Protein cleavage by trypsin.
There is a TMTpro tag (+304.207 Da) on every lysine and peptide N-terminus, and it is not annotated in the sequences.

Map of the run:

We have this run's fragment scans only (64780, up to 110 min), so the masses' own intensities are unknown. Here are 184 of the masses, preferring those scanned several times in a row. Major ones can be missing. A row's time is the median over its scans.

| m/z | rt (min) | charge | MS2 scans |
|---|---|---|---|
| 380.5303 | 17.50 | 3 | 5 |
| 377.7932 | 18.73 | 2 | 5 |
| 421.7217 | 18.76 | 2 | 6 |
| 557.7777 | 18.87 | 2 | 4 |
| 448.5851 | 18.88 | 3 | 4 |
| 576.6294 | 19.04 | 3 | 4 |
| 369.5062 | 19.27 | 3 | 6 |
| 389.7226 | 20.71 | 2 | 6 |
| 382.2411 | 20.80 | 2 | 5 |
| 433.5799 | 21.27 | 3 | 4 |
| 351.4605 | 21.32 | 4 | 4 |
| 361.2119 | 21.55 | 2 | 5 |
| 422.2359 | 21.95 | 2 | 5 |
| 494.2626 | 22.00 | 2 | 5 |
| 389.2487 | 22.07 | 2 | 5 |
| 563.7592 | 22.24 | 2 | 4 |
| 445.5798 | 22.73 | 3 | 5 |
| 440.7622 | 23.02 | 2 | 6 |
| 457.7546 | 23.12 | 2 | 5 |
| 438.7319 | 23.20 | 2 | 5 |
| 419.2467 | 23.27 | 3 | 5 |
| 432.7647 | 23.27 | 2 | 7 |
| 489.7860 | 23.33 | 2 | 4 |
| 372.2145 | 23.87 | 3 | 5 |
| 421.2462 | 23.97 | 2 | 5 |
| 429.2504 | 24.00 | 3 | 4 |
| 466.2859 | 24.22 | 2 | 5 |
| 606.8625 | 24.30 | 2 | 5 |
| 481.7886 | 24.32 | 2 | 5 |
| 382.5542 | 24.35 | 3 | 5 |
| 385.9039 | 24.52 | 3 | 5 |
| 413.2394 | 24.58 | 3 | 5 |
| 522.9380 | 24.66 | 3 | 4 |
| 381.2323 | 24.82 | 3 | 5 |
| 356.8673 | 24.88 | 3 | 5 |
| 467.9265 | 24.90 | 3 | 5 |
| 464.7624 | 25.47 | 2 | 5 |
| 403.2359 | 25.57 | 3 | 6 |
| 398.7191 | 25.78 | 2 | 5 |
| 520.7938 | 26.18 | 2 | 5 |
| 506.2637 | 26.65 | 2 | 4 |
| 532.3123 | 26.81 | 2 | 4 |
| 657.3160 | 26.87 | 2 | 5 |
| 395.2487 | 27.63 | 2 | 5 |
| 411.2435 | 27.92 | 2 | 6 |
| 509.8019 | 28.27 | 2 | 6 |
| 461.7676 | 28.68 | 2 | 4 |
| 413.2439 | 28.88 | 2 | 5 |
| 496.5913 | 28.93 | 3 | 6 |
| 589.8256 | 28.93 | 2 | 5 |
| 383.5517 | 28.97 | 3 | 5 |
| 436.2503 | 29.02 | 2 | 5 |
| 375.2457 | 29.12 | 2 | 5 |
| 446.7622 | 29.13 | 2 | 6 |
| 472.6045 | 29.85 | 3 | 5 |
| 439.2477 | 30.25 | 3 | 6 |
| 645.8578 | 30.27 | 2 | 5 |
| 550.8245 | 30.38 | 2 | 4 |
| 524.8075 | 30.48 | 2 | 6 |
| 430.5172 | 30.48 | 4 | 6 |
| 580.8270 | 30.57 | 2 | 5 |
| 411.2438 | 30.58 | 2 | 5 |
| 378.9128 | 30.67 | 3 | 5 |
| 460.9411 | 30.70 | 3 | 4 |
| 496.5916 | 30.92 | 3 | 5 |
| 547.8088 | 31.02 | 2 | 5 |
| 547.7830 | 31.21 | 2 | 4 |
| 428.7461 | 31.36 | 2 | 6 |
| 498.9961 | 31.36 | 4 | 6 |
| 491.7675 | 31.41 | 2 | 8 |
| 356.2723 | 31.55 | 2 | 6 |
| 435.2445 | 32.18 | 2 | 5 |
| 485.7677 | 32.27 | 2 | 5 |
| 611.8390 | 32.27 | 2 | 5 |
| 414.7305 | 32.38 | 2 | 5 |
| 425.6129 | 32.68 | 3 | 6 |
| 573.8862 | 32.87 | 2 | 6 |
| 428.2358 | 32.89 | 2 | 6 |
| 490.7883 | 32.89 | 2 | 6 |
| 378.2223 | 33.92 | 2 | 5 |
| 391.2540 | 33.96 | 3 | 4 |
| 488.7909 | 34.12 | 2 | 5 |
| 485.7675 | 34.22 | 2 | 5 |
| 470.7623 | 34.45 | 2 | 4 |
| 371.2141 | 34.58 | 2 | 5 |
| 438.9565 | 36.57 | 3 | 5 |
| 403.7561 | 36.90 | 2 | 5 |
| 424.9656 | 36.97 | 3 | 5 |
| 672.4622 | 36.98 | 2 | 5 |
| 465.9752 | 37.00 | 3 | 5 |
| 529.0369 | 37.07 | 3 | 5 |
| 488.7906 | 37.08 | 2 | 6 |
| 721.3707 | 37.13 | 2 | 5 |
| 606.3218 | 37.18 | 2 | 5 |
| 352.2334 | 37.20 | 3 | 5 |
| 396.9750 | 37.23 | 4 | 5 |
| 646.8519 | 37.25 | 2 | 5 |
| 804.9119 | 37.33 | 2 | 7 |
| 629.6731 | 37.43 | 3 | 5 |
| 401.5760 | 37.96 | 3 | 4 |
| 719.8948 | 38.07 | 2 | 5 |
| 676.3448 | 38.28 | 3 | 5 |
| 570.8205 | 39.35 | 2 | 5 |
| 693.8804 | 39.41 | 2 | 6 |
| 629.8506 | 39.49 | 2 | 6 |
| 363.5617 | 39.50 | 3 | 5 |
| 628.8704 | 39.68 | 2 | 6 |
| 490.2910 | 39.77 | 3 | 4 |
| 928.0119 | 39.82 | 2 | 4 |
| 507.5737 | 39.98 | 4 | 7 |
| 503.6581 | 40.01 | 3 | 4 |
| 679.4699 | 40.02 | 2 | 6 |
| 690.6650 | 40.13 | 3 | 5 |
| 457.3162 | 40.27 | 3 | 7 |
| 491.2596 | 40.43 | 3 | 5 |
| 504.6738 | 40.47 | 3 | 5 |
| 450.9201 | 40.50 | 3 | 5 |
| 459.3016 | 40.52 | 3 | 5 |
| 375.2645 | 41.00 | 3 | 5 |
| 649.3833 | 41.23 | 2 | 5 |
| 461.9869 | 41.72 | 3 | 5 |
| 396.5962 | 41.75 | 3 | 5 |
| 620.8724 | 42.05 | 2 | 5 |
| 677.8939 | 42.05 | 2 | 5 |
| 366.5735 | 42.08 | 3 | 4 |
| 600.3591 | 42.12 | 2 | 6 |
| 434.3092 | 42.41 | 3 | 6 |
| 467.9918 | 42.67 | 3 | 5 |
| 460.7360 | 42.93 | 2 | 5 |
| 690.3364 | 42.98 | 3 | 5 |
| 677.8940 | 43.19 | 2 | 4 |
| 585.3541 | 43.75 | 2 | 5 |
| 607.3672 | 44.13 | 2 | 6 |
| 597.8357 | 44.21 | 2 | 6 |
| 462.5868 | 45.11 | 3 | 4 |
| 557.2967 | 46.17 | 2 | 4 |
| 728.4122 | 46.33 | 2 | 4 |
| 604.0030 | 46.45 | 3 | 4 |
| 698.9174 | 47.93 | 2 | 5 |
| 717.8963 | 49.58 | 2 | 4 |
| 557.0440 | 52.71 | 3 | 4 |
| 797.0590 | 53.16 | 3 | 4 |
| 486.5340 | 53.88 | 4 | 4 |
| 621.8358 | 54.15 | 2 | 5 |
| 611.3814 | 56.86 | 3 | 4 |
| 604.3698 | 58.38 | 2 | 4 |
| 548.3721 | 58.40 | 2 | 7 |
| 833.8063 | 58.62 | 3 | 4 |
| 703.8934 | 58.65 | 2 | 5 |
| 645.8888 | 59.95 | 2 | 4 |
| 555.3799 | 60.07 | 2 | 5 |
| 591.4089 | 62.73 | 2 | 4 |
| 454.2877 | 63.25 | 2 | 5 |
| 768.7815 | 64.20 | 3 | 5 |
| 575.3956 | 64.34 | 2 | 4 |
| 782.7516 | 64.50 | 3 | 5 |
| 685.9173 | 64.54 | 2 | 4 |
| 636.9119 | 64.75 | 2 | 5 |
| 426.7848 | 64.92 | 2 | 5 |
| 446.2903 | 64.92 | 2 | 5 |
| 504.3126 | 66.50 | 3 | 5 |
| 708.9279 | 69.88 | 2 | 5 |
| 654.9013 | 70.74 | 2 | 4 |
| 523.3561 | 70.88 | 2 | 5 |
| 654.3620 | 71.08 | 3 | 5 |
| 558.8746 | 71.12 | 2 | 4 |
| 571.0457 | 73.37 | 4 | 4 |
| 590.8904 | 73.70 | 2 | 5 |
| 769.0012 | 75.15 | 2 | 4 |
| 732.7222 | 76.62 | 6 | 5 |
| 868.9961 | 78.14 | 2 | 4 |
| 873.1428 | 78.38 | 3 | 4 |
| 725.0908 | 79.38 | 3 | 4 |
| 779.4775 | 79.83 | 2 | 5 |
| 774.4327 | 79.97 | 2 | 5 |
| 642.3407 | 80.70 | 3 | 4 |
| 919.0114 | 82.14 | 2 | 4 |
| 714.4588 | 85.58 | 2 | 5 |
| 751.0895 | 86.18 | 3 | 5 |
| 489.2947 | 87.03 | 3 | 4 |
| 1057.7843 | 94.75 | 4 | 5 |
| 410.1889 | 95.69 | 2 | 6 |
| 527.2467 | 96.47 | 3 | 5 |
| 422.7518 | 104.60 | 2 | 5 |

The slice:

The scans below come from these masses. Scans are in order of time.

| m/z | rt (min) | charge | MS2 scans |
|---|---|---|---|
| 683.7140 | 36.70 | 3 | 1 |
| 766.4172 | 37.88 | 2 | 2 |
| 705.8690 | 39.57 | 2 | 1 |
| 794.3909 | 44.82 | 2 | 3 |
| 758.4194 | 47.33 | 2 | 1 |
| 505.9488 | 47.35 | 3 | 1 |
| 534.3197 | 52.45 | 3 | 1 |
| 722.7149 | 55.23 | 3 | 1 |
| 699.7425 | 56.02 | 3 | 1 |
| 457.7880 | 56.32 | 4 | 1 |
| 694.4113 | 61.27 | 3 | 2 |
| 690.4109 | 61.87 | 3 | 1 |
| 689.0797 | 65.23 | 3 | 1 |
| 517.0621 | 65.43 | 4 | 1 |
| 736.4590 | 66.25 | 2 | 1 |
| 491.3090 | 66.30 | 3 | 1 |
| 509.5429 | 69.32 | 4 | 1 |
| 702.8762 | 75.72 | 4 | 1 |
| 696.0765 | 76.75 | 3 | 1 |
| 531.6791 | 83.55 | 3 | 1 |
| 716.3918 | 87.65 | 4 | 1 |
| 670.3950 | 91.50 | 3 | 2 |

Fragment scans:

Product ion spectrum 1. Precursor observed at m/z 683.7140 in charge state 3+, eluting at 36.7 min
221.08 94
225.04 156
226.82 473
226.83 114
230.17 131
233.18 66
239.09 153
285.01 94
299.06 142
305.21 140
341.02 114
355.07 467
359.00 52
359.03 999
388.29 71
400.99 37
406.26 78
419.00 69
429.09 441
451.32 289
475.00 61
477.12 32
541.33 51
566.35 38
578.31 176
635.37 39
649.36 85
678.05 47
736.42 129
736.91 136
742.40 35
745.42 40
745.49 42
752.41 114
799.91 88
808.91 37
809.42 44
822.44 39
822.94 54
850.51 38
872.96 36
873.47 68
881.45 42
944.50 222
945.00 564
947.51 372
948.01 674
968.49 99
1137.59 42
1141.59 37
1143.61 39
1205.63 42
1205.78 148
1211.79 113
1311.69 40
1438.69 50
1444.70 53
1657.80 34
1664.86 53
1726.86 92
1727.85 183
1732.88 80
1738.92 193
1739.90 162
Call: TGDAKSEGEDK
Confidence: 0.90
Peak labels:
221.08 94 n/a
225.04 156 n/a
226.82 473 n/a
226.83 114 n/a
230.17 131 n/a
233.18 66 n/a
239.09 153 n/a
285.01 94 n/a
299.06 142 n/a
305.21 140 tag ion
341.02 114 n/a
355.07 467 n/a
359.00 52 n/a
359.03 999 n/a
388.29 71 n/a
400.99 37 n/a
406.26 78 b1
419.00 69 n/a
429.09 441 n/a
451.32 289 y1
475.00 61 n/a
477.12 32 n/a
541.33 51 b5++
566.35 38 y2
578.31 176 b3
635.37 39 n/a
649.36 85 n/a
678.05 47 n/a
736.42 129 y8++
736.91 136 y8++ M+1
742.40 35 b9++
745.42 40 n/a
745.49 42 n/a
752.41 114 y4
799.91 88 b10++
808.91 37 n/a
809.42 44 n/a
822.44 39 y10++
822.94 54 y10++ M+1
850.51 38 n/a
872.96 36 n/a
873.47 68 n/a
881.45 42 y5
944.50 222 n/a
945.00 564 n/a
947.51 372 n/a
948.01 674 n/a
968.49 99 y6
1137.59 42 n/a
1141.59 37 n/a
1143.61 39 n/a
1205.63 42 n/a
1205.78 148 n/a
1211.79 113 n/a
1311.69 40 n/a
1438.69 50 n/a
1444.70 53 n/a
1657.80 34 n/a
1664.86 53 n/a
1726.86 92 n/a
1727.85 183 n/a
1732.88 80 n/a
1738.92 193 n/a
1739.90 162 n/a

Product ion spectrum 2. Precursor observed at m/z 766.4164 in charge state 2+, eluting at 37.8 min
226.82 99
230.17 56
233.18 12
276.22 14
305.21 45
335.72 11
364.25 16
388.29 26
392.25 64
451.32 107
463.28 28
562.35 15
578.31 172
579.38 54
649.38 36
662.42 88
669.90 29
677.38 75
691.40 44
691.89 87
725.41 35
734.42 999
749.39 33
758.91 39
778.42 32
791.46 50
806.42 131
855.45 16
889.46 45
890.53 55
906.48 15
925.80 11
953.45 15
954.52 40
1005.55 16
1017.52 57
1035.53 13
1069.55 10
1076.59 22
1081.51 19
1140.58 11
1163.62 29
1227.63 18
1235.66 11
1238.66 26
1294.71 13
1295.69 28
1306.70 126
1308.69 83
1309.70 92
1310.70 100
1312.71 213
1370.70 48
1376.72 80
Call: SADVEM[+15.9949]QK
Confidence: 0.99
Peak labels:
226.82 99 n/a
230.17 56 n/a
233.18 12 n/a
276.22 14 n/a
305.21 45 tag ion
335.72 11 n/a
364.25 16 a1
388.29 26 n/a
392.25 64 b1
451.32 107 y1
463.28 28 b2
562.35 15 y2-NH3
578.31 172 b3
579.38 54 y2
649.38 36 a4
662.42 88 y3-CH4SO
669.90 29 n/a
677.38 75 b4
691.40 44 n/a
691.89 87 n/a
725.41 35 n/a
734.42 999 parent-CH4SO++
749.39 33 n/a
758.91 39 n/a
778.42 32 a5
791.46 50 y4-CH4SO
806.42 131 b5
855.45 16 y4
889.46 45 b6-CH4SO
890.53 55 n/a
906.48 15 n/a
925.80 11 n/a
953.45 15 b6
954.52 40 y5
1005.55 16 y6-CH4SO
1017.52 57 b7-CH4SO
1035.53 13 n/a
1069.55 10 y6
1076.59 22 y7-CH4SO
1081.51 19 b7
1140.58 11 y7
1163.62 29 n/a
1227.63 18 n/a
1235.66 11 n/a
1238.66 26 n/a
1294.71 13 n/a
1295.69 28 n/a
1306.70 126 n/a
1308.69 83 n/a
1309.70 92 n/a
1310.70 100 n/a
1312.71 213 n/a
1370.70 48 n/a
1376.72 80 n/a

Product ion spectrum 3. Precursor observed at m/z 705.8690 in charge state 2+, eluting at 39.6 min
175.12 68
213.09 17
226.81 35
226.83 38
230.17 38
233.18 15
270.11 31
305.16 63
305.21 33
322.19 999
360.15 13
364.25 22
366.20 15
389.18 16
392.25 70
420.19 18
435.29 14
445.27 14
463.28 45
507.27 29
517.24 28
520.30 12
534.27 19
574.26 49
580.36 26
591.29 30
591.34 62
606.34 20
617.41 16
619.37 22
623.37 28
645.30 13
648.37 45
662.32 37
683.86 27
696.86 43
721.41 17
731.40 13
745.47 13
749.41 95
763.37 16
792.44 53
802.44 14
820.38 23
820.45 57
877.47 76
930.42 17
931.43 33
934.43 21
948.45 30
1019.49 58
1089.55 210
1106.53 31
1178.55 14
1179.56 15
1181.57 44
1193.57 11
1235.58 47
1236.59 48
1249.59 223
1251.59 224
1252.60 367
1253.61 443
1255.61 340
Call: SAQGTAGPDFR
Confidence: 0.99
Peak labels:
175.12 68 y1
213.09 17 int. PD
226.81 35 n/a
226.83 38 n/a
230.17 38 n/a
233.18 15 n/a
270.11 31 int. GPD
305.16 63 y2-NH3
305.21 33 tag ion
322.19 999 y2
360.15 13 int. PDF
364.25 22 a1
366.20 15 n/a
389.18 16 n/a
392.25 70 b1
420.19 18 y3-NH3
435.29 14 a2
445.27 14 b2-H2O
463.28 45 b2
507.27 29 n/a
517.24 28 y4-NH3
520.30 12 n/a
534.27 19 y4
574.26 49 y5-NH3
580.36 26 n/a
591.29 30 y5
591.34 62 b3
606.34 20 n/a
617.41 16 n/a
619.37 22 n/a
623.37 28 n/a
645.30 13 y6-NH3
648.37 45 b4
662.32 37 y6
683.86 27 n/a
696.86 43 parent-H2O++
721.41 17 a5
731.40 13 b5-H2O
745.47 13 n/a
749.41 95 b5
763.37 16 y7
792.44 53 n/a
802.44 14 b6-H2O
820.38 23 n/a
820.45 57 b6
877.47 76 b7
930.42 17 n/a
931.43 33 y9-NH3
934.43 21 n/a
948.45 30 y9
1019.49 58 y10
1089.55 210 b9
1106.53 31 n/a
1178.55 14 n/a
1179.56 15 n/a
1181.57 44 n/a
1193.57 11 n/a
1235.58 47 n/a
1236.59 48 n/a
1249.59 223 n/a
1251.59 224 n/a
1252.60 367 n/a
1253.61 443 n/a
1255.61 340 n/a

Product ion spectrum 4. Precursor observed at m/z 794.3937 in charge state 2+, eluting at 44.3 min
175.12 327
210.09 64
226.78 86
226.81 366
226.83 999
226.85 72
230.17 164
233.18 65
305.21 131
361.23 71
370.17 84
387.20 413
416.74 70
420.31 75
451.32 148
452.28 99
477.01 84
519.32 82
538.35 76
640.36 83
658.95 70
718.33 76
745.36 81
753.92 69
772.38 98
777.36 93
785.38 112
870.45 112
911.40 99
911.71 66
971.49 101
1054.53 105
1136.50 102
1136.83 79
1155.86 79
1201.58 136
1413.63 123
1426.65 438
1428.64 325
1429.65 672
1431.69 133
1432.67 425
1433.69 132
Call: FSTTETTEPDR
Confidence: 0.99
Peak labels:
175.12 327 y1
210.09 64 n/a
226.78 86 n/a
226.81 366 n/a
226.83 999 n/a
226.85 72 n/a
230.17 164 n/a
233.18 65 n/a
305.21 131 tag ion
361.23 71 n/a
370.17 84 y3-NH3
387.20 413 y3
416.74 70 n/a
420.31 75 n/a
451.32 148 n/a
452.28 99 b1
477.01 84 n/a
519.32 82 n/a
538.35 76 n/a
640.36 83 b3
658.95 70 n/a
718.33 76 y6
745.36 81 n/a
753.92 69 n/a
772.38 98 n/a
777.36 93 n/a
785.38 112 parent-H2O++
870.45 112 b5
911.40 99 n/a
911.71 66 n/a
971.49 101 b6
1054.53 105 b7-H2O
1136.50 102 y10
1136.83 79 n/a
1155.86 79 n/a
1201.58 136 b8
1413.63 123 n/a
1426.65 438 n/a
1428.64 325 n/a
1429.65 672 n/a
1431.69 133 n/a
1432.67 425 n/a
1433.69 132 n/a

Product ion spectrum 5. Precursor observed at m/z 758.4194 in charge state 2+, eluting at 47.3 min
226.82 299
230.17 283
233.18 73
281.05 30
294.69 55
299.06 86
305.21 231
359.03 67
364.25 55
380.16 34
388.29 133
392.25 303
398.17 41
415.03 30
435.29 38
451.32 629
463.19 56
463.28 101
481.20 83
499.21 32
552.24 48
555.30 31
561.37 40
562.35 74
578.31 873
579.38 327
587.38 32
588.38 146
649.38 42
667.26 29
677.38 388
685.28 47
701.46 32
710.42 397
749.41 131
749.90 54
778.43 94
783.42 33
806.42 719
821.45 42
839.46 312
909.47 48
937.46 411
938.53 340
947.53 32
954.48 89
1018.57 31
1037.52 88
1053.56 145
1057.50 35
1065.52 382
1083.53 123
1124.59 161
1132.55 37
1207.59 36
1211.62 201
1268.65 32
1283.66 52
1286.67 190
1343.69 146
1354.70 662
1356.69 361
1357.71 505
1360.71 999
Against scan 2, the neutral mass is about 15.99 Da lighter. Shared peaks include scan 2's b1, b2, b3, b4, b5, y1 and y2. Shifted by that mass: that scan's b6 to 937.46, b7 to 1065.52, y4 to 839.46, y5 to 938.53, y6 to 1053.56.
Call: SADVEMQK
Confidence: 0.99
Peak labels:
226.82 299 n/a
230.17 283 n/a
233.18 73 n/a
281.05 30 n/a
294.69 55 n/a
299.06 86 n/a
305.21 231 tag ion
359.03 67 n/a
364.25 55 a1
380.16 34 n/a
388.29 133 n/a
392.25 303 b1
398.17 41 n/a
415.03 30 n/a
435.29 38 a2
451.32 629 y1
463.19 56 n/a
463.28 101 b2
481.20 83 n/a
499.21 32 n/a
552.24 48 n/a
555.30 31 n/a
561.37 40 y2-H2O
562.35 74 y2-NH3
578.31 873 b3
579.38 327 y2
587.38 32 n/a
588.38 146 n/a
649.38 42 a4
667.26 29 n/a
677.38 388 b4
685.28 47 n/a
701.46 32 n/a
710.42 397 y3
749.41 131 parent-H2O++
749.90 54 parent-NH3++
778.43 94 a5
783.42 33 n/a
806.42 719 b5
821.45 42 y4-H2O
839.46 312 y4
909.47 48 a6
937.46 411 b6
938.53 340 y5
947.53 32 n/a
954.48 89 n/a
1018.57 31 n/a
1037.52 88 a7
1053.56 145 y6
1057.50 35 n/a
1065.52 382 b7
1083.53 123 n/a
1124.59 161 y7
1132.55 37 n/a
1207.59 36 n/a
1211.62 201 n/a
1268.65 32 n/a
1283.66 52 n/a
1286.67 190 n/a
1343.69 146 n/a
1354.70 662 n/a
1356.69 361 n/a
1357.71 505 n/a
1360.71 999 n/a

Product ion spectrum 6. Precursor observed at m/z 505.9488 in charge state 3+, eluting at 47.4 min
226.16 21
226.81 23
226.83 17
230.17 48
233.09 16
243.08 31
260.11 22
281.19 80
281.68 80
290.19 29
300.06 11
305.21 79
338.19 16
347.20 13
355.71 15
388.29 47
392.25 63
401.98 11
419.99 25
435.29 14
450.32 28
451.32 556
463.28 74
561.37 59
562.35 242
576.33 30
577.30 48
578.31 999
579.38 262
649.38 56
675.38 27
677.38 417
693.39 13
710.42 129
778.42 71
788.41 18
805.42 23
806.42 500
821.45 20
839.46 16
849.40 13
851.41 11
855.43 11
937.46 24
The same neutral mass as scan 5, at another charge and at about the same time. Recurring here: scan 5's b3, b4, b5, b6, y1, y2, y3 and y4.
Call: SADVEMQK
Confidence: 0.99
Peak labels:
226.16 21 y1++
226.81 23 n/a
226.83 17 n/a
230.17 48 n/a
233.09 16 n/a
243.08 31 n/a
260.11 22 int. MQ
281.19 80 n/a
281.68 80 y2-NH3++
290.19 29 y2++
300.06 11 n/a
305.21 79 tag ion
338.19 16 n/a
347.20 13 y3-NH3++
355.71 15 y3++
388.29 47 n/a
392.25 63 b1
401.98 11 n/a
419.99 25 n/a
435.29 14 a2
450.32 28 n/a
451.32 556 y1
463.28 74 b2
561.37 59 y2-H2O
562.35 242 y2-NH3
576.33 30 n/a
577.30 48 n/a
578.31 999 b3
579.38 262 y2
649.38 56 a4
675.38 27 n/a
677.38 417 b4
693.39 13 y3-NH3
710.42 129 y3
778.42 71 a5
788.41 18 b5-H2O
805.42 23 n/a
806.42 500 b5
821.45 20 y4-H2O
839.46 16 y4
849.40 13 n/a
851.41 11 n/a
855.43 11 n/a
937.46 24 b6

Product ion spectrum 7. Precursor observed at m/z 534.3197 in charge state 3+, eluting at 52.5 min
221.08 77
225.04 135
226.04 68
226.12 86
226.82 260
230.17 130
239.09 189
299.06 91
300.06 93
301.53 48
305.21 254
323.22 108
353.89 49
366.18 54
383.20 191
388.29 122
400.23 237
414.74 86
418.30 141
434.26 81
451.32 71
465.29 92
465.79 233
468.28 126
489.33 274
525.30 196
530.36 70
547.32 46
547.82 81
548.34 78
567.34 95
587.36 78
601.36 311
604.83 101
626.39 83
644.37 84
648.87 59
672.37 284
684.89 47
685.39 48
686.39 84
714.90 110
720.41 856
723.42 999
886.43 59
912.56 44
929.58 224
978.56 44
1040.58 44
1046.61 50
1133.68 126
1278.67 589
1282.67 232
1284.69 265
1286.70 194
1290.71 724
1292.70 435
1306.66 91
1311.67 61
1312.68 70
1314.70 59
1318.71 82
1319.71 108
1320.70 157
Call: YGFPKPQR
Confidence: 0.95
Peak labels:
221.08 77 n/a
225.04 135 n/a
226.04 68 n/a
226.12 86 n/a
226.82 260 n/a
230.17 130 n/a
239.09 189 n/a
299.06 91 n/a
300.06 93 n/a
301.53 48 n/a
305.21 254 tag ion
323.22 108 n/a
353.89 49 n/a
366.18 54 n/a
383.20 191 y3-NH3
388.29 122 n/a
400.23 237 y3
414.74 86 n/a
418.30 141 n/a
434.26 81 n/a
451.32 71 n/a
465.29 92 y5++
465.79 233 n/a
468.28 126 b1
489.33 274 n/a
525.30 196 b2
530.36 70 n/a
547.32 46 n/a
547.82 81 n/a
548.34 78 n/a
567.34 95 y7++
587.36 78 n/a
601.36 311 b5++
604.83 101 n/a
626.39 83 n/a
644.37 84 a3
648.87 59 n/a
672.37 284 b3
684.89 47 n/a
685.39 48 n/a
686.39 84 n/a
714.90 110 n/a
720.41 856 n/a
723.42 999 n/a
886.43 59 n/a
912.56 44 y5-NH3
929.58 224 y5
978.56 44 n/a
1040.58 44 n/a
1046.61 50 n/a
1133.68 126 y7
1278.67 589 n/a
1282.67 232 n/a
1284.69 265 n/a
1286.70 194 n/a
1290.71 724 n/a
1292.70 435 n/a
1306.66 91 n/a
1311.67 61 n/a
1312.68 70 n/a
1314.70 59 n/a
1318.71 82 n/a
1319.71 108 n/a
1320.70 157 n/a

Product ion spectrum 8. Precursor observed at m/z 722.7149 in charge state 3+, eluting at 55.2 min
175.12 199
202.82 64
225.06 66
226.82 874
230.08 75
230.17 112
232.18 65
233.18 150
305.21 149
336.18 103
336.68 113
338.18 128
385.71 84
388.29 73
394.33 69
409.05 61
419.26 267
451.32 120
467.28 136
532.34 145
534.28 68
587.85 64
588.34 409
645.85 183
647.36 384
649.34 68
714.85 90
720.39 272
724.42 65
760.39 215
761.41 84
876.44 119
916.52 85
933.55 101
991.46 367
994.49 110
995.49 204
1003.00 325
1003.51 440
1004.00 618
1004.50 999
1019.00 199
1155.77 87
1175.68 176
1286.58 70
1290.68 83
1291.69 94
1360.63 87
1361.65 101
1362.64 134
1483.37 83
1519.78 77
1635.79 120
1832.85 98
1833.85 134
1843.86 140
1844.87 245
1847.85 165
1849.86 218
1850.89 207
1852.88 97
Call: NLDNDDIEYKYR
Confidence: 0.99
Peak labels:
175.12 199 y1
202.82 64 n/a
225.06 66 n/a
226.82 874 n/a
230.08 75 n/a
230.17 112 n/a
232.18 65 n/a
233.18 150 n/a
305.21 149 tag ion
336.18 103 n/a
336.68 113 n/a
338.18 128 y2
385.71 84 n/a
388.29 73 n/a
394.33 69 n/a
409.05 61 n/a
419.26 267 b1
451.32 120 n/a
467.28 136 y4++
532.34 145 b2
534.28 68 n/a
587.85 64 n/a
588.34 409 y6++
645.85 183 y7++
647.36 384 b3
649.34 68 n/a
714.85 90 n/a
720.39 272 n/a
724.42 65 n/a
760.39 215 y9++
761.41 84 b4
876.44 119 b5
916.52 85 y4-NH3
933.55 101 y4
991.46 367 b6
994.49 110 n/a
995.49 204 n/a
1003.00 325 n/a
1003.51 440 n/a
1004.00 618 n/a
1004.50 999 n/a
1019.00 199 n/a
1155.77 87 n/a
1175.68 176 y6
1286.58 70 n/a
1290.68 83 y7
1291.69 94 y7 M+1
1360.63 87 n/a
1361.65 101 n/a
1362.64 134 n/a
1483.37 83 n/a
1519.78 77 y9
1635.79 120 n/a
1832.85 98 n/a
1833.85 134 n/a
1843.86 140 n/a
1844.87 245 n/a
1847.85 165 n/a
1849.86 218 n/a
1850.89 207 n/a
1852.88 97 n/a

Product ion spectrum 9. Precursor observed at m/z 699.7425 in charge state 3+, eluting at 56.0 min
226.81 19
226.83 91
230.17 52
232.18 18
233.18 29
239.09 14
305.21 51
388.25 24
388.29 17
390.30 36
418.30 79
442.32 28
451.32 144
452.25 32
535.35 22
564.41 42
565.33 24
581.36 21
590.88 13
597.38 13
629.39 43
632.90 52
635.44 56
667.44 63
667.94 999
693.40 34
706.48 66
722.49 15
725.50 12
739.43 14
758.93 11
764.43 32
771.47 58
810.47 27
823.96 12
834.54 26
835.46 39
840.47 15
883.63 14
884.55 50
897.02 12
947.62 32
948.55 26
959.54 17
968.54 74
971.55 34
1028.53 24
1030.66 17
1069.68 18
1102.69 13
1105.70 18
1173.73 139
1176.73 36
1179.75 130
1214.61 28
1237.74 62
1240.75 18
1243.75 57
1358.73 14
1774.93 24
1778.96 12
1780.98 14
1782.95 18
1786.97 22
Call: IYGTAW[+31.9898]ADKK
Confidence: 0.90
Peak labels:
226.81 19 n/a
226.83 91 n/a
230.17 52 n/a
232.18 18 n/a
233.18 29 n/a
239.09 14 n/a
305.21 51 tag ion
388.25 24 n/a
388.29 17 n/a
390.30 36 a1
418.30 79 b1
442.32 28 y2++
451.32 144 y1
452.25 32 n/a
535.35 22 y4++
564.41 42 n/a
565.33 24 n/a
581.36 21 b2
590.88 13 n/a
597.38 13 n/a
629.39 43 n/a
632.90 52 n/a
635.44 56 n/a
667.44 63 n/a
667.94 999 n/a
693.40 34 n/a
706.48 66 n/a
722.49 15 n/a
725.50 12 n/a
739.43 14 b4
758.93 11 y8++
764.43 32 n/a
771.47 58 n/a
810.47 27 b5
823.96 12 b9++
834.54 26 n/a
835.46 39 n/a
840.47 15 y9++
883.63 14 y2
884.55 50 n/a
897.02 12 n/a
947.62 32 n/a
948.55 26 n/a
959.54 17 n/a
968.54 74 n/a
971.55 34 n/a
1028.53 24 b6
1030.66 17 n/a
1069.68 18 y4
1102.69 13 n/a
1105.70 18 n/a
1173.73 139 n/a
1176.73 36 n/a
1179.75 130 n/a
1214.61 28 b8
1237.74 62 n/a
1240.75 18 n/a
1243.75 57 n/a
1358.73 14 n/a
1774.93 24 n/a
1778.96 12 n/a
1780.98 14 n/a
1782.95 18 n/a
1786.97 22 n/a

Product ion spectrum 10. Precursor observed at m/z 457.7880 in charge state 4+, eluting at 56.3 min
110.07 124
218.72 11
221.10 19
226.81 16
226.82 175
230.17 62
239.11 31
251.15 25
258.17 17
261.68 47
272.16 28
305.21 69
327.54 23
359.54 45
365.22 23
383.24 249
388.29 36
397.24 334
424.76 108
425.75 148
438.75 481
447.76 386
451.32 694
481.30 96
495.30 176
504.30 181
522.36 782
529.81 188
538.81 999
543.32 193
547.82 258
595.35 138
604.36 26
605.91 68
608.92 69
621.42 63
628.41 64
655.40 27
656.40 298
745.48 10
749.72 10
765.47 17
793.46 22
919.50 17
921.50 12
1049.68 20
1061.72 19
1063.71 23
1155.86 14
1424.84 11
Call: THLHTLSLVAK
Confidence: 0.99
Peak labels:
110.07 124 imm(H)
218.72 11 n/a
221.10 19 int. HT-H2O
226.81 16 n/a
226.82 175 n/a
230.17 62 n/a
239.11 31 int. HT
251.15 25 int. HL
258.17 17 n/a
261.68 47 y2++
272.16 28 b2++
305.21 69 tag ion
327.54 23 n/a
359.54 45 n/a
365.22 23 n/a
383.24 249 n/a
388.29 36 n/a
397.24 334 b4++
424.76 108 n/a
425.75 148 n/a
438.75 481 b5-H2O++
447.76 386 b5++
451.32 694 y1
481.30 96 n/a
495.30 176 b6-H2O++
504.30 181 b6++
522.36 782 y2
529.81 188 n/a
538.81 999 b7-H2O++
543.32 193 b2
547.82 258 b7++
595.35 138 b8-H2O++
604.36 26 b8++
605.91 68 n/a
608.92 69 n/a
621.42 63 y3
628.41 64 a3
655.40 27 n/a
656.40 298 b3
745.48 10 n/a
749.72 10 n/a
765.47 17 a4
793.46 22 b4
919.50 17 n/a
921.50 12 n/a
1049.68 20 n/a
1061.72 19 n/a
1063.71 23 n/a
1155.86 14 n/a
1424.84 11 n/a

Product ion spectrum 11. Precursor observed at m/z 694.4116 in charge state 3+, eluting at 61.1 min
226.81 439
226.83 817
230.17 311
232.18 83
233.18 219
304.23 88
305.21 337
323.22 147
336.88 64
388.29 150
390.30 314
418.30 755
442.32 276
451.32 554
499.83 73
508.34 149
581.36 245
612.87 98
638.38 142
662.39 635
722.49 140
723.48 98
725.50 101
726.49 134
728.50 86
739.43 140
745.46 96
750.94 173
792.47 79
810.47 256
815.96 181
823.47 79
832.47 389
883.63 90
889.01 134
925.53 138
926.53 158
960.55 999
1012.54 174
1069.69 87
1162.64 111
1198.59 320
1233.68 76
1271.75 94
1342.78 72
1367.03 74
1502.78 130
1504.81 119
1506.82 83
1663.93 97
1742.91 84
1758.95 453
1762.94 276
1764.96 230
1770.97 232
Compared with scan 9, the neutral mass is about 15.99 Da lighter. Shared peaks include that scan's b1, b2, b4, b5, y1, y2, y2++ and y4. Shifted by that mass, divided by the ion's charge: that scan's b6 to 1012.54, b8 to 1198.59, b9++ to 815.96, y8++ to 750.94, y9++ to 832.47.
Call: IYGTAW[+15.9949]ADKK
Confidence: 0.90
Peak labels:
226.81 439 n/a
226.83 817 n/a
230.17 311 n/a
232.18 83 n/a
233.18 219 n/a
304.23 88 n/a
305.21 337 tag ion
323.22 147 n/a
336.88 64 n/a
388.29 150 n/a
390.30 314 a1
418.30 755 b1
442.32 276 y2++
451.32 554 y1
499.83 73 y3++
508.34 149 n/a
581.36 245 b2
612.87 98 n/a
638.38 142 b3
662.39 635 n/a
722.49 140 n/a
723.48 98 n/a
725.50 101 n/a
726.49 134 n/a
728.50 86 n/a
739.43 140 b4
745.46 96 n/a
750.94 173 y8++
792.47 79 b5-H2O
810.47 256 b5
815.96 181 b9++
823.47 79 y9-H2O++
832.47 389 y9++
883.63 90 y2
889.01 134 n/a
925.53 138 n/a
926.53 158 n/a
960.55 999 n/a
1012.54 174 b6
1069.69 87 y4
1162.64 111 n/a
1198.59 320 b8
1233.68 76 n/a
1271.75 94 y5
1342.78 72 y6
1367.03 74 n/a
1502.78 130 n/a
1504.81 119 n/a
1506.82 83 n/a
1663.93 97 y9
1742.91 84 n/a
1758.95 453 n/a
1762.94 276 n/a
1764.96 230 n/a
1770.97 232 n/a

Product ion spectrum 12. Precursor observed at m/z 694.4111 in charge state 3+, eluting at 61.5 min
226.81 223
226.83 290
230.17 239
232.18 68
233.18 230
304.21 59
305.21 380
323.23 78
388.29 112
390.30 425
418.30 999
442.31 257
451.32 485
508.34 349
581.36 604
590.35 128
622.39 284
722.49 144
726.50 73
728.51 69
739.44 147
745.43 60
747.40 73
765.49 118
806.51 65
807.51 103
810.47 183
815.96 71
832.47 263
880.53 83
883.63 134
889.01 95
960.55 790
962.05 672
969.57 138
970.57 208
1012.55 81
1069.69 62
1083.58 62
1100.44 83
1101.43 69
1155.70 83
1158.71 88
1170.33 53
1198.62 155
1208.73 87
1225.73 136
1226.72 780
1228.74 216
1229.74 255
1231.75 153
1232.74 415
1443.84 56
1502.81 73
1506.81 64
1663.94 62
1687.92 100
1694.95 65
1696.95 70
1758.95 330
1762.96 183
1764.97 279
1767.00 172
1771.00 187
The same precursor as scan 11 and at about the same time. Recurring here: that scan's b6, b9++, y1, y2, y2++, y4, y9 and y9++.
Call: IYGTAW[+15.9949]ADKK
Confidence: 0.90
Peak labels:
226.81 223 n/a
226.83 290 n/a
230.17 239 n/a
232.18 68 n/a
233.18 230 n/a
304.21 59 n/a
305.21 380 tag ion
323.23 78 n/a
388.29 112 n/a
390.30 425 a1
418.30 999 b1
442.31 257 y2++
451.32 485 y1
508.34 349 n/a
581.36 604 b2
590.35 128 n/a
622.39 284 n/a
722.49 144 n/a
726.50 73 n/a
728.51 69 n/a
739.44 147 b4
745.43 60 n/a
747.40 73 n/a
765.49 118 n/a
806.51 65 n/a
807.51 103 n/a
810.47 183 b5
815.96 71 b9++
832.47 263 y9++
880.53 83 n/a
883.63 134 y2
889.01 95 n/a
960.55 790 n/a
962.05 672 n/a
969.57 138 n/a
970.57 208 n/a
1012.55 81 b6
1069.69 62 y4
1083.58 62 b7
1100.44 83 n/a
1101.43 69 n/a
1155.70 83 n/a
1158.71 88 n/a
1170.33 53 n/a
1198.62 155 b8
1208.73 87 n/a
1225.73 136 n/a
1226.72 780 n/a
1228.74 216 n/a
1229.74 255 n/a
1231.75 153 n/a
1232.74 415 n/a
1443.84 56 y7
1502.81 73 n/a
1506.81 64 n/a
1663.94 62 y9
1687.92 100 n/a
1694.95 65 n/a
1696.95 70 n/a
1758.95 330 n/a
1762.96 183 n/a
1764.97 279 n/a
1767.00 172 n/a
1771.00 187 n/a

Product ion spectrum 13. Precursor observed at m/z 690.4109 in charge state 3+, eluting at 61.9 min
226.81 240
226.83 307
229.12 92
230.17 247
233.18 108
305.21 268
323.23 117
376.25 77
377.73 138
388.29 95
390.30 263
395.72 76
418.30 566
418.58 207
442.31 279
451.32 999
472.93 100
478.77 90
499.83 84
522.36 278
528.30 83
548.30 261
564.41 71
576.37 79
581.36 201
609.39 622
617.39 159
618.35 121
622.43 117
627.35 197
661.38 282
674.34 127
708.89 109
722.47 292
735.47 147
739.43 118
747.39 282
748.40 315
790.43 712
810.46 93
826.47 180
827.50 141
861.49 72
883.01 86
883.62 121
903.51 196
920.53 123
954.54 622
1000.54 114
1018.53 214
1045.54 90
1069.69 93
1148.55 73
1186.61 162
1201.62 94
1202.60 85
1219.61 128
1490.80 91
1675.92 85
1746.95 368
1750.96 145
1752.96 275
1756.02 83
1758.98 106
Against scan 12, the neutral mass is about 12.00 Da lighter. Shared peaks include that scan's b1, b2, b4, b5, y1, y2, y2++ and y4. Shifted by that mass, divided by the ion's charge: that scan's b6 to 1000.54, b8 to 1186.61, y9++ to 826.47.
Call: IYGTAW[+3.9949]ADKK
Confidence: 0.90
Peak labels:
226.81 240 n/a
226.83 307 n/a
229.12 92 n/a
230.17 247 n/a
233.18 108 n/a
305.21 268 tag ion
323.23 117 n/a
376.25 77 n/a
377.73 138 n/a
388.29 95 n/a
390.30 263 a1
395.72 76 n/a
418.30 566 b1
418.58 207 n/a
442.31 279 y2++
451.32 999 y1
472.93 100 n/a
478.77 90 n/a
499.83 84 y3++
522.36 278 n/a
528.30 83 n/a
548.30 261 n/a
564.41 71 n/a
576.37 79 n/a
581.36 201 b2
609.39 622 n/a
617.39 159 n/a
618.35 121 n/a
622.43 117 n/a
627.35 197 n/a
661.38 282 n/a
674.34 127 n/a
708.89 109 n/a
722.47 292 n/a
735.47 147 n/a
739.43 118 b4
747.39 282 n/a
748.40 315 n/a
790.43 712 n/a
810.46 93 b5
826.47 180 y9++
827.50 141 n/a
861.49 72 n/a
883.01 86 n/a
883.62 121 y2
903.51 196 n/a
920.53 123 n/a
954.54 622 n/a
1000.54 114 b6
1018.53 214 n/a
1045.54 90 n/a
1069.69 93 y4
1148.55 73 n/a
1186.61 162 b8
1201.62 94 n/a
1202.60 85 n/a
1219.61 128 n/a
1490.80 91 n/a
1675.92 85 n/a
1746.95 368 n/a
1750.96 145 n/a
1752.96 275 n/a
1756.02 83 n/a
1758.98 106 n/a

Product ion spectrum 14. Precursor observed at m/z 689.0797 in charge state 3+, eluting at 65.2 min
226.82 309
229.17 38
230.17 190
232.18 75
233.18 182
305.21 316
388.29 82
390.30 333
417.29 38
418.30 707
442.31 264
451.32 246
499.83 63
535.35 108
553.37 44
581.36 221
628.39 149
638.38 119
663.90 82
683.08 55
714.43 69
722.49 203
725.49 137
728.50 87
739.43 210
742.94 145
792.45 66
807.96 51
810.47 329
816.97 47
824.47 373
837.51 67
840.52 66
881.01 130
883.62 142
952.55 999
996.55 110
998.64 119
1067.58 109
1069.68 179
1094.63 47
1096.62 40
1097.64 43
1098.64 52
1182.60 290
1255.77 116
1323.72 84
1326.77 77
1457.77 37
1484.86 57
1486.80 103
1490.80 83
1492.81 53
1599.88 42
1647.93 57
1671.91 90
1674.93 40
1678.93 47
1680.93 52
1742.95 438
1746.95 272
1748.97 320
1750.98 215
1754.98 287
Against scan 13, this peptide measures about 3.99 Da lighter. The peaks in common include scan 13's b2, b4, b5, y1, y2, y2++, y3++ and y4. Moved by the same mass, divided by the ion's charge: that scan's b6 to 996.55, b8 to 1182.60, y9++ to 824.47.
Call: IYGTAWADKK
Confidence: 0.99
Peak labels:
226.82 309 n/a
229.17 38 n/a
230.17 190 n/a
232.18 75 n/a
233.18 182 n/a
305.21 316 tag ion
388.29 82 n/a
390.30 333 a1
417.29 38 n/a
418.30 707 b1
442.31 264 y2++
451.32 246 y1
499.83 63 y3++
535.35 108 y4++
553.37 44 a2
581.36 221 b2
628.39 149 y5++
638.38 119 b3
663.90 82 y6++
683.08 55 parent-H2O+++
714.43 69 y7++
722.49 203 n/a
725.49 137 n/a
728.50 87 n/a
739.43 210 b4
742.94 145 y8++
792.45 66 b5-H2O
807.96 51 b9++
810.47 329 b5
816.97 47 n/a
824.47 373 y9++
837.51 67 n/a
840.52 66 n/a
881.01 130 n/a
883.62 142 y2
952.55 999 n/a
996.55 110 b6
998.64 119 y3
1067.58 109 b7
1069.68 179 y4
1094.63 47 n/a
1096.62 40 n/a
1097.64 43 n/a
1098.64 52 n/a
1182.60 290 b8
1255.77 116 y5
1323.72 84 n/a
1326.77 77 n/a
1457.77 37 n/a
1484.86 57 y8
1486.80 103 n/a
1490.80 83 n/a
1492.81 53 n/a
1599.88 42 n/a
1647.93 57 y9
1671.91 90 n/a
1674.93 40 n/a
1678.93 47 n/a
1680.93 52 n/a
1742.95 438 n/a
1746.95 272 n/a
1748.97 320 n/a
1750.98 215 n/a
1754.98 287 n/a

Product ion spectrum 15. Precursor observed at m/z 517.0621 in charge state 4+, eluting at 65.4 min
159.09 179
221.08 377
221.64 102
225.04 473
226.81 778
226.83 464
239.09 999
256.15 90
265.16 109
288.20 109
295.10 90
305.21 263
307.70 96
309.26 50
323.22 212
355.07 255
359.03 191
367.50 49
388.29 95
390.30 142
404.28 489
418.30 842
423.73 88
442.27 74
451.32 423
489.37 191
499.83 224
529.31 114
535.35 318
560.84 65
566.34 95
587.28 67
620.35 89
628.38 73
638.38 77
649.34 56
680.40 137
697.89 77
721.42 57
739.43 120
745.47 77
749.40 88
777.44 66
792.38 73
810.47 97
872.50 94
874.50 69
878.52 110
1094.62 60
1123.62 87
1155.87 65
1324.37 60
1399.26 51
Same neutral mass as scan 14, in a different charge state and at about the same time. Shared peaks include that scan's b1, b3, b4, b5, y1, y3++, y4++ and y5++.
Call: IYGTAWADKK
Confidence: 0.99
Peak labels:
159.09 179 imm(W)
221.08 377 n/a
221.64 102 n/a
225.04 473 n/a
226.81 778 n/a
226.83 464 n/a
239.09 999 n/a
256.15 90 n/a
265.16 109 n/a
288.20 109 n/a
295.10 90 n/a
305.21 263 tag ion
307.70 96 n/a
309.26 50 n/a
323.22 212 n/a
355.07 255 n/a
359.03 191 n/a
367.50 49 n/a
388.29 95 n/a
390.30 142 a1
404.28 489 n/a
418.30 842 b1
423.73 88 n/a
442.27 74 n/a
451.32 423 y1
489.37 191 n/a
499.83 224 y3++
529.31 114 n/a
535.35 318 y4++
560.84 65 n/a
566.34 95 n/a
587.28 67 n/a
620.35 89 n/a
628.38 73 y5++
638.38 77 b3
649.34 56 n/a
680.40 137 n/a
697.89 77 n/a
721.42 57 b4-H2O
739.43 120 b4
745.47 77 n/a
749.40 88 n/a
777.44 66 n/a
792.38 73 n/a
810.47 97 b5
872.50 94 n/a
874.50 69 n/a
878.52 110 n/a
1094.62 60 n/a
1123.62 87 n/a
1155.87 65 n/a
1324.37 60 n/a
1399.26 51 n/a

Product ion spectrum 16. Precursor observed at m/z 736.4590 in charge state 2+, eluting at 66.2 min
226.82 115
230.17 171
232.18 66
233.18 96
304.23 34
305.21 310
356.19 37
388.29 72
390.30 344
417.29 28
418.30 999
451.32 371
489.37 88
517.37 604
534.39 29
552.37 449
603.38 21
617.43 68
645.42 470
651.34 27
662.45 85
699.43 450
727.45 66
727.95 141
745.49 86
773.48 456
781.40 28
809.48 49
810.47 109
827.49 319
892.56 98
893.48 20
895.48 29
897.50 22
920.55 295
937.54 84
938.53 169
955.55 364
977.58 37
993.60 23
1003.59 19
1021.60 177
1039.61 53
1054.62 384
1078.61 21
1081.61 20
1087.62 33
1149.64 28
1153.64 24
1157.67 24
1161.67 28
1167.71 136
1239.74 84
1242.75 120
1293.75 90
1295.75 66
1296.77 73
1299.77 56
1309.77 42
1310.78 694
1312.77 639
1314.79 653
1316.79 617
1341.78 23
Call: LVQQFTK
Confidence: 0.99
Peak labels:
226.82 115 n/a
230.17 171 n/a
232.18 66 n/a
233.18 96 n/a
304.23 34 n/a
305.21 310 tag ion
356.19 37 int. VQQ
388.29 72 n/a
390.30 344 a1
417.29 28 n/a
418.30 999 b1
451.32 371 y1
489.37 88 a2
517.37 604 b2
534.39 29 n/a
552.37 449 y2
603.38 21 n/a
617.43 68 a3
645.42 470 b3
651.34 27 n/a
662.45 85 n/a
699.43 450 y3
727.45 66 parent-H2O++
727.95 141 parent-NH3++
745.49 86 a4
773.48 456 b4
781.40 28 n/a
809.48 49 y4-H2O
810.47 109 y4-NH3
827.49 319 y4
892.56 98 a5
893.48 20 n/a
895.48 29 n/a
897.50 22 n/a
920.55 295 b5
937.54 84 y5-H2O
938.53 169 y5-NH3
955.55 364 y5
977.58 37 n/a
993.60 23 a6
1003.59 19 b6-H2O
1021.60 177 b6
1039.61 53 n/a
1054.62 384 y6
1078.61 21 n/a
1081.61 20 n/a
1087.62 33 n/a
1149.64 28 n/a
1153.64 24 n/a
1157.67 24 n/a
1161.67 28 n/a
1167.71 136 n/a
1239.74 84 n/a
1242.75 120 n/a
1293.75 90 n/a
1295.75 66 n/a
1296.77 73 n/a
1299.77 56 n/a
1309.77 42 n/a
1310.78 694 n/a
1312.77 639 n/a
1314.79 653 n/a
1316.79 617 n/a
1341.78 23 n/a

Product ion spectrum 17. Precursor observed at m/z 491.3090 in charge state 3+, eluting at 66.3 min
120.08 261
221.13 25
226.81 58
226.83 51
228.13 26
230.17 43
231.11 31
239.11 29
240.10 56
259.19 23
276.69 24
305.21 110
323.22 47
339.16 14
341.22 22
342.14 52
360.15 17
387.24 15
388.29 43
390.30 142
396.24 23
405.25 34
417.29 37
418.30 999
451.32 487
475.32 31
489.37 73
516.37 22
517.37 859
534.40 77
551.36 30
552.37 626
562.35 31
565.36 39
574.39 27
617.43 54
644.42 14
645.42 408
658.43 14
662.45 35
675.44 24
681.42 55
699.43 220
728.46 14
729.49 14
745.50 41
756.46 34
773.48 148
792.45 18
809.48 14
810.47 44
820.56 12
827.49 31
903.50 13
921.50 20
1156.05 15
Same neutral mass as scan 16, at another charge and at about the same time. The peaks in common include scan 16's b1, b2, b3, b4, y1, y2, y3 and y4.
Call: LVQQFTK
Confidence: 0.99
Peak labels:
120.08 261 imm(F)
221.13 25 n/a
226.81 58 n/a
226.83 51 n/a
228.13 26 int. VQ
230.17 43 n/a
231.11 31 n/a
239.11 29 n/a
240.10 56 n/a
259.19 23 n/a
276.69 24 y2++
305.21 110 tag ion
323.22 47 n/a
339.16 14 n/a
341.22 22 y3-H2O++
342.14 52 n/a
360.15 17 n/a
387.24 15 n/a
388.29 43 n/a
390.30 142 a1
396.24 23 n/a
405.25 34 y4-H2O++
417.29 37 n/a
418.30 999 b1
451.32 487 y1
475.32 31 n/a
489.37 73 a2
516.37 22 n/a
517.37 859 b2
534.40 77 n/a
551.36 30 n/a
552.37 626 y2
562.35 31 n/a
565.36 39 n/a
574.39 27 n/a
617.43 54 a3
644.42 14 n/a
645.42 408 b3
658.43 14 n/a
662.45 35 n/a
675.44 24 n/a
681.42 55 y3-H2O
699.43 220 y3
728.46 14 n/a
729.49 14 n/a
745.50 41 n/a
756.46 34 b4-NH3
773.48 148 b4
792.45 18 n/a
809.48 14 y4-H2O
810.47 44 y4-NH3
820.56 12 n/a
827.49 31 y4
903.50 13 n/a
921.50 20 n/a
1156.05 15 n/a

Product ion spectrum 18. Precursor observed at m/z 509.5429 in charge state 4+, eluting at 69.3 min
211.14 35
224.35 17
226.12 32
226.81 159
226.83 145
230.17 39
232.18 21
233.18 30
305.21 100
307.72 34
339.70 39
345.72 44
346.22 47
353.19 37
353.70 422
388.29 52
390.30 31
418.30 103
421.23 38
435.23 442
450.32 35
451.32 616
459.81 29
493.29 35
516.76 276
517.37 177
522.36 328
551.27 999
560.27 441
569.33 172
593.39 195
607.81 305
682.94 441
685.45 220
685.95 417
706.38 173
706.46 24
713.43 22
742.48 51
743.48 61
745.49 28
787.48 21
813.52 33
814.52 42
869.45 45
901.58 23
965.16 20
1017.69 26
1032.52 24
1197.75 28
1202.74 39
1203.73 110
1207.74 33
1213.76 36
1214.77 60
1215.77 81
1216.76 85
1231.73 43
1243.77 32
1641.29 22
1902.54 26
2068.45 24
Call: TYHYYSLPLAAK
Confidence: 0.99
Peak labels:
211.14 35 int. LP
224.35 17 n/a
226.12 32 n/a
226.81 159 n/a
226.83 145 n/a
230.17 39 n/a
232.18 21 n/a
233.18 30 n/a
305.21 100 tag ion
307.72 34 n/a
339.70 39 n/a
345.72 44 n/a
346.22 47 n/a
353.19 37 n/a
353.70 422 b3++
388.29 52 n/a
390.30 31 n/a
418.30 103 n/a
421.23 38 n/a
435.23 442 b4++
450.32 35 n/a
451.32 616 y1
459.81 29 n/a
493.29 35 n/a
516.76 276 b5++
517.37 177 n/a
522.36 328 y2
551.27 999 b6-H2O++
560.27 441 b6++
569.33 172 b2
593.39 195 y3
607.81 305 b7-H2O++
682.94 441 n/a
685.45 220 n/a
685.95 417 n/a
706.38 173 b3
706.46 24 n/a
713.43 22 n/a
742.48 51 n/a
743.48 61 n/a
745.49 28 n/a
787.48 21 n/a
813.52 33 n/a
814.52 42 n/a
869.45 45 b4
901.58 23 n/a
965.16 20 n/a
1017.69 26 n/a
1032.52 24 b5
1197.75 28 n/a
1202.74 39 n/a
1203.73 110 n/a
1207.74 33 n/a
1213.76 36 n/a
1214.77 60 n/a
1215.77 81 n/a
1216.76 85 n/a
1231.73 43 n/a
1243.77 32 n/a
1641.29 22 n/a
1902.54 26 n/a
2068.45 24 n/a

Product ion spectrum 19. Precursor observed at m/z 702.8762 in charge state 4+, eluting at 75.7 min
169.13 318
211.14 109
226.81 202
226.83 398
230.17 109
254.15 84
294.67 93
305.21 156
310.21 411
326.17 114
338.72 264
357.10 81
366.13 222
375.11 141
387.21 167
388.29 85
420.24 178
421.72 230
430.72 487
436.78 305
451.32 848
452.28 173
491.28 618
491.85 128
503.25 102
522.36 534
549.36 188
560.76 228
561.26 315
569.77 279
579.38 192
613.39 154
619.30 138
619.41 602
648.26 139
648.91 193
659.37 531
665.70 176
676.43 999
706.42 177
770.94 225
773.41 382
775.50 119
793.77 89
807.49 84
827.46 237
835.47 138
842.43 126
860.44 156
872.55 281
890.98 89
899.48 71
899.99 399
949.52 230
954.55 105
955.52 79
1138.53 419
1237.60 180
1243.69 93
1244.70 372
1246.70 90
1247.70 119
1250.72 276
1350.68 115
Call: DAPANSYDVIIVDGSDPVGPAK
Confidence: 0.85
Other contenders: DAAPNSYDVIIVDGSDPVGPAK, 0.15
Peak labels (top candidate):
169.13 318 n/a
211.14 109 n/a
226.81 202 n/a
226.83 398 n/a
230.17 109 n/a
254.15 84 int. PVG
294.67 93 n/a
305.21 156 tag ion
310.21 411 y3++
326.17 114 n/a
338.72 264 y4++
357.10 81 n/a
366.13 222 int. SYD
375.11 141 int. DGSD
387.21 167 n/a
388.29 85 n/a
420.24 178 b1
421.72 230 n/a
430.72 487 n/a
436.78 305 y6++
451.32 848 y1
452.28 173 n/a
491.28 618 b2
491.85 128 n/a
503.25 102 n/a
522.36 534 y2
549.36 188 n/a
560.76 228 n/a
561.26 315 n/a
569.77 279 n/a
579.38 192 n/a
613.39 154 n/a
619.30 138 n/a
619.41 602 y3
648.26 139 int. PANSYD
648.91 193 n/a
659.37 531 b4
665.70 176 n/a
676.43 999 y4
706.42 177 n/a
770.94 225 n/a
773.41 382 b5
775.50 119 y5
793.77 89 n/a
807.49 84 n/a
827.46 237 n/a
835.47 138 n/a
842.43 126 b6-H2O
860.44 156 b6
872.55 281 y6
890.98 89 n/a
899.48 71 n/a
899.99 399 n/a
949.52 230 n/a
954.55 105 n/a
955.52 79 n/a
1138.53 419 b8
1237.60 180 b9
1243.69 93 n/a
1244.70 372 n/a
1246.70 90 n/a
1247.70 119 n/a
1250.72 276 n/a
1350.68 115 b10

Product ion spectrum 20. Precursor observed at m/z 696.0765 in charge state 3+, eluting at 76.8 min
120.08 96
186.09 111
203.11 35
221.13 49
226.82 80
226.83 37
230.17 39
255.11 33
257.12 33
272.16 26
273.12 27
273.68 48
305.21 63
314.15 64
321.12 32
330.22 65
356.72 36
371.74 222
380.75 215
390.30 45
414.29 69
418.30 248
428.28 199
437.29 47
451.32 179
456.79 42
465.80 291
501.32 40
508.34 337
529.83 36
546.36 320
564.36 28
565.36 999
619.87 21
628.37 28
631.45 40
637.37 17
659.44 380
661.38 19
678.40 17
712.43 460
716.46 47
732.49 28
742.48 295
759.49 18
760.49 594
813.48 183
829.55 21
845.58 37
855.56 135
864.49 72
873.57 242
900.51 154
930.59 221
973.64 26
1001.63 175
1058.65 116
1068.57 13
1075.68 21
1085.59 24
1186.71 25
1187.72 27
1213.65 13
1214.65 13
Call: IQLTIGAGQSTFGGK
Confidence: 0.99
Peak labels:
120.08 96 imm(F)
186.09 111 int. GQ
203.11 35 n/a
221.13 49 n/a
226.82 80 n/a
226.83 37 n/a
230.17 39 n/a
255.11 33 int. GQS-H2O
257.12 33 int. AGQ
272.16 26 int. TIG
273.12 27 int. GQS
273.68 48 n/a
305.21 63 tag ion
314.15 64 int. GAGQ
321.12 32 n/a
330.22 65 n/a
356.72 36 y4++
371.74 222 n/a
380.75 215 n/a
390.30 45 a1
414.29 69 n/a
418.30 248 b1
428.28 199 n/a
437.29 47 n/a
451.32 179 y1
456.79 42 n/a
465.80 291 n/a
501.32 40 n/a
508.34 337 y2
529.83 36 n/a
546.36 320 b2
564.36 28 n/a
565.36 999 y3
619.87 21 n/a
628.37 28 n/a
631.45 40 a3
637.37 17 n/a
659.44 380 b3
661.38 19 n/a
678.40 17 n/a
712.43 460 y4
716.46 47 n/a
732.49 28 a4
742.48 295 b4-H2O
759.49 18 n/a
760.49 594 b4
813.48 183 y5
829.55 21 n/a
845.58 37 a5
855.56 135 b5-H2O
864.49 72 n/a
873.57 242 b5
900.51 154 y6
930.59 221 b6
973.64 26 a7
1001.63 175 b7
1058.65 116 b8
1068.57 13 y8-NH3
1075.68 21 n/a
1085.59 24 y8
1186.71 25 b9
1187.72 27 b9 M+1
1213.65 13 y10
1214.65 13 y10 M+1

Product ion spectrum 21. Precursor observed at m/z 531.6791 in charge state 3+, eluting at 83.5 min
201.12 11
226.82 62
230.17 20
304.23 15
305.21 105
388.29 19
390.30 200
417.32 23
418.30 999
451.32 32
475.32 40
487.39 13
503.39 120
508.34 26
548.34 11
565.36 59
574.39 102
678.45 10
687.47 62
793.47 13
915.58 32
Call: GIVLLDINK
Confidence: 0.98
Peak labels:
201.12 11 n/a
226.82 62 n/a
230.17 20 n/a
304.23 15 n/a
305.21 105 tag ion
388.29 19 n/a
390.30 200 n/a
417.32 23 n/a
418.30 999 n/a
451.32 32 y1
475.32 40 b2
487.39 13 n/a
503.39 120 n/a
508.34 26 n/a
548.34 11 y2-NH3
565.36 59 y2
574.39 102 b3
678.45 10 y3
687.47 62 b4
793.47 13 y4
915.58 32 b6

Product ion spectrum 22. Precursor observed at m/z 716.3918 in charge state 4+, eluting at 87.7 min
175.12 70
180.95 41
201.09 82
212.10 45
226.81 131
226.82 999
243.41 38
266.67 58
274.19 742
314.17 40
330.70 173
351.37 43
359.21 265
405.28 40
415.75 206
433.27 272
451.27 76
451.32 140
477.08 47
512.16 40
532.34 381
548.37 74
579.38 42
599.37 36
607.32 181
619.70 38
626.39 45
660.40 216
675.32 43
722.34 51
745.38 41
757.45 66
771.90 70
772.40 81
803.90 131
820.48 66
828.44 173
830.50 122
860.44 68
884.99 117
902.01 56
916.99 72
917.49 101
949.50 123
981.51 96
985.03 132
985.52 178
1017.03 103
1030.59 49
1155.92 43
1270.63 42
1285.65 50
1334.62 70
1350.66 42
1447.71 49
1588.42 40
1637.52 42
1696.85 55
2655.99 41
Call: GAVQGIAELITRPGLM[+15.9949]NVDFADVR
Confidence: 0.99
Peak labels:
175.12 70 y1
180.95 41 n/a
201.09 82 n/a
212.10 45 n/a
226.81 131 n/a
226.82 999 n/a
243.41 38 n/a
266.67 58 n/a
274.19 742 y2
314.17 40 int. IAE
330.70 173 n/a
351.37 43 n/a
359.21 265 n/a
405.28 40 a2
415.75 206 n/a
433.27 272 b2
451.27 76 n/a
451.32 140 n/a
477.08 47 n/a
512.16 40 n/a
532.34 381 b3
548.37 74 n/a
579.38 42 n/a
599.37 36 n/a
607.32 181 y5
619.70 38 n/a
626.39 45 n/a
660.40 216 b4
675.32 43 y12++
722.34 51 y6
745.38 41 n/a
757.45 66 b12++
771.90 70 y14-CH4SO++
772.40 81 y14-CH4SO++ M+1
803.90 131 y14++
820.48 66 n/a
828.44 173 y15-CH4SO++
830.50 122 b6
860.44 68 y15++
884.99 117 y16-CH4SO++
902.01 56 n/a
916.99 72 y16++
917.49 101 y16++ M+1
949.50 123 y17-CH4SO++
981.51 96 y17++
985.03 132 y18-CH4SO++
985.52 178 y18-CH4SO++ M+1
1017.03 103 y18++
1030.59 49 b8
1155.92 43 n/a
1270.63 42 n/a
1285.65 50 y12-CH4SO
1334.62 70 n/a
1350.66 42 n/a
1447.71 49 n/a
1588.42 40 n/a
1637.52 42 n/a
1696.85 55 n/a
2655.99 41 n/a

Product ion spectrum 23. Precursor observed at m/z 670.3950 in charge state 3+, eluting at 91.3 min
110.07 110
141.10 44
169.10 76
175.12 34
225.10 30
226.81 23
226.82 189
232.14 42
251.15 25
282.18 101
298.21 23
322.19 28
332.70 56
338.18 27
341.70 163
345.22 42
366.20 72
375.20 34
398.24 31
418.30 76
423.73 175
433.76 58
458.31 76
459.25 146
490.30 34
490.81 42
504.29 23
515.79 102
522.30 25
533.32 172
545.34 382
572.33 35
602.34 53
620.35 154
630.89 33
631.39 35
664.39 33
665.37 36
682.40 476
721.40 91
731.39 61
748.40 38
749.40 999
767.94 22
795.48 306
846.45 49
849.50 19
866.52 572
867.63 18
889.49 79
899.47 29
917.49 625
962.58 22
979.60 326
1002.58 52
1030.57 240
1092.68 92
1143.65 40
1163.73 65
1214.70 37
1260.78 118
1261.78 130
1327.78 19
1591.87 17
Call: LDSEPALIALHSLLGR
Confidence: 0.99
Peak labels:
110.07 110 imm(H)
141.10 44 int. PA-CO
169.10 76 int. PA
175.12 34 y1
225.10 30 int. HS
226.81 23 n/a
226.82 189 n/a
232.14 42 y2
251.15 25 int. LH
282.18 101 int. PAL
298.21 23 int. ALI
322.19 28 int. ALH
332.70 56 y6-H2O++
338.18 27 int. LHS
341.70 163 y6++
345.22 42 y3
366.20 72 n/a
375.20 34 n/a
398.24 31 y7++
418.30 76 b1
423.73 175 n/a
433.76 58 y8++
458.31 76 y4
459.25 146 n/a
490.30 34 y9++
490.81 42 n/a
504.29 23 n/a
515.79 102 n/a
522.30 25 n/a
533.32 172 b2
545.34 382 y5
572.33 35 n/a
602.34 53 b3-H2O
620.35 154 b3
630.89 33 y12++
631.39 35 y12++ M+1
664.39 33 parent-H2O+++
665.37 36 y6-NH3
682.40 476 y6
721.40 91 a4
731.39 61 b4-H2O
748.40 38 n/a
749.40 999 b4
767.94 22 n/a
795.48 306 y7
846.45 49 b5
849.50 19 y8-NH3
866.52 572 y8
867.63 18 n/a
889.49 79 a6
899.47 29 b6-H2O
917.49 625 b6
962.58 22 y9-NH3
979.60 326 y9
1002.58 52 a7
1030.57 240 b7
1092.68 92 y10
1143.65 40 b8
1163.73 65 y11
1214.70 37 b9
1260.78 118 y12
1261.78 130 y12 M+1
1327.78 19 b10
1591.87 17 y15

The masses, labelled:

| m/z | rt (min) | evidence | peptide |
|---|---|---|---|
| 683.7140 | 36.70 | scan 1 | TGDAKSEGEDK |
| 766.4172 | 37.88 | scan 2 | SADVEM[+15.9949]QK |
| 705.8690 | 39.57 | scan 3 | SAQGTAGPDFR |
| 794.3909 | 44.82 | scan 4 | FSTTETTEPDR |
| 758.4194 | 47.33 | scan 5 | SADVEMQK |
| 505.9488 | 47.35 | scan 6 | SADVEMQK |
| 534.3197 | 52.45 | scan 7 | YGFPKPQR |
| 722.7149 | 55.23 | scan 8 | NLDNDDIEYKYR |
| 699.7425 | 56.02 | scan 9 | IYGTAW[+31.9898]ADKK |
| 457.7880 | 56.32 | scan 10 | THLHTLSLVAK |
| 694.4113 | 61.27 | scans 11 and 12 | IYGTAW[+15.9949]ADKK |
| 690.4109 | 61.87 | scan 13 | IYGTAW[+3.9949]ADKK |
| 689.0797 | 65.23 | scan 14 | IYGTAWADKK |
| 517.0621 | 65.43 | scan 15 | IYGTAWADKK |
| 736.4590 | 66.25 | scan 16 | LVQQFTK |
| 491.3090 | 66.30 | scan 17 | LVQQFTK |
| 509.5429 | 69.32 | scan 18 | TYHYYSLPLAAK |
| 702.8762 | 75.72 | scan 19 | DAPANSYDVIIVDGSDPVGPAK |
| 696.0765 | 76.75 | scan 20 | IQLTIGAGQSTFGGK |
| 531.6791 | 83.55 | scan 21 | GIVLLDINK |
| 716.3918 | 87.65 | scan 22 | GAVQGIAELITRPGLM[+15.9949]NVDFADVR |
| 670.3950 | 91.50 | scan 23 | LDSEPALIALHSLLGR |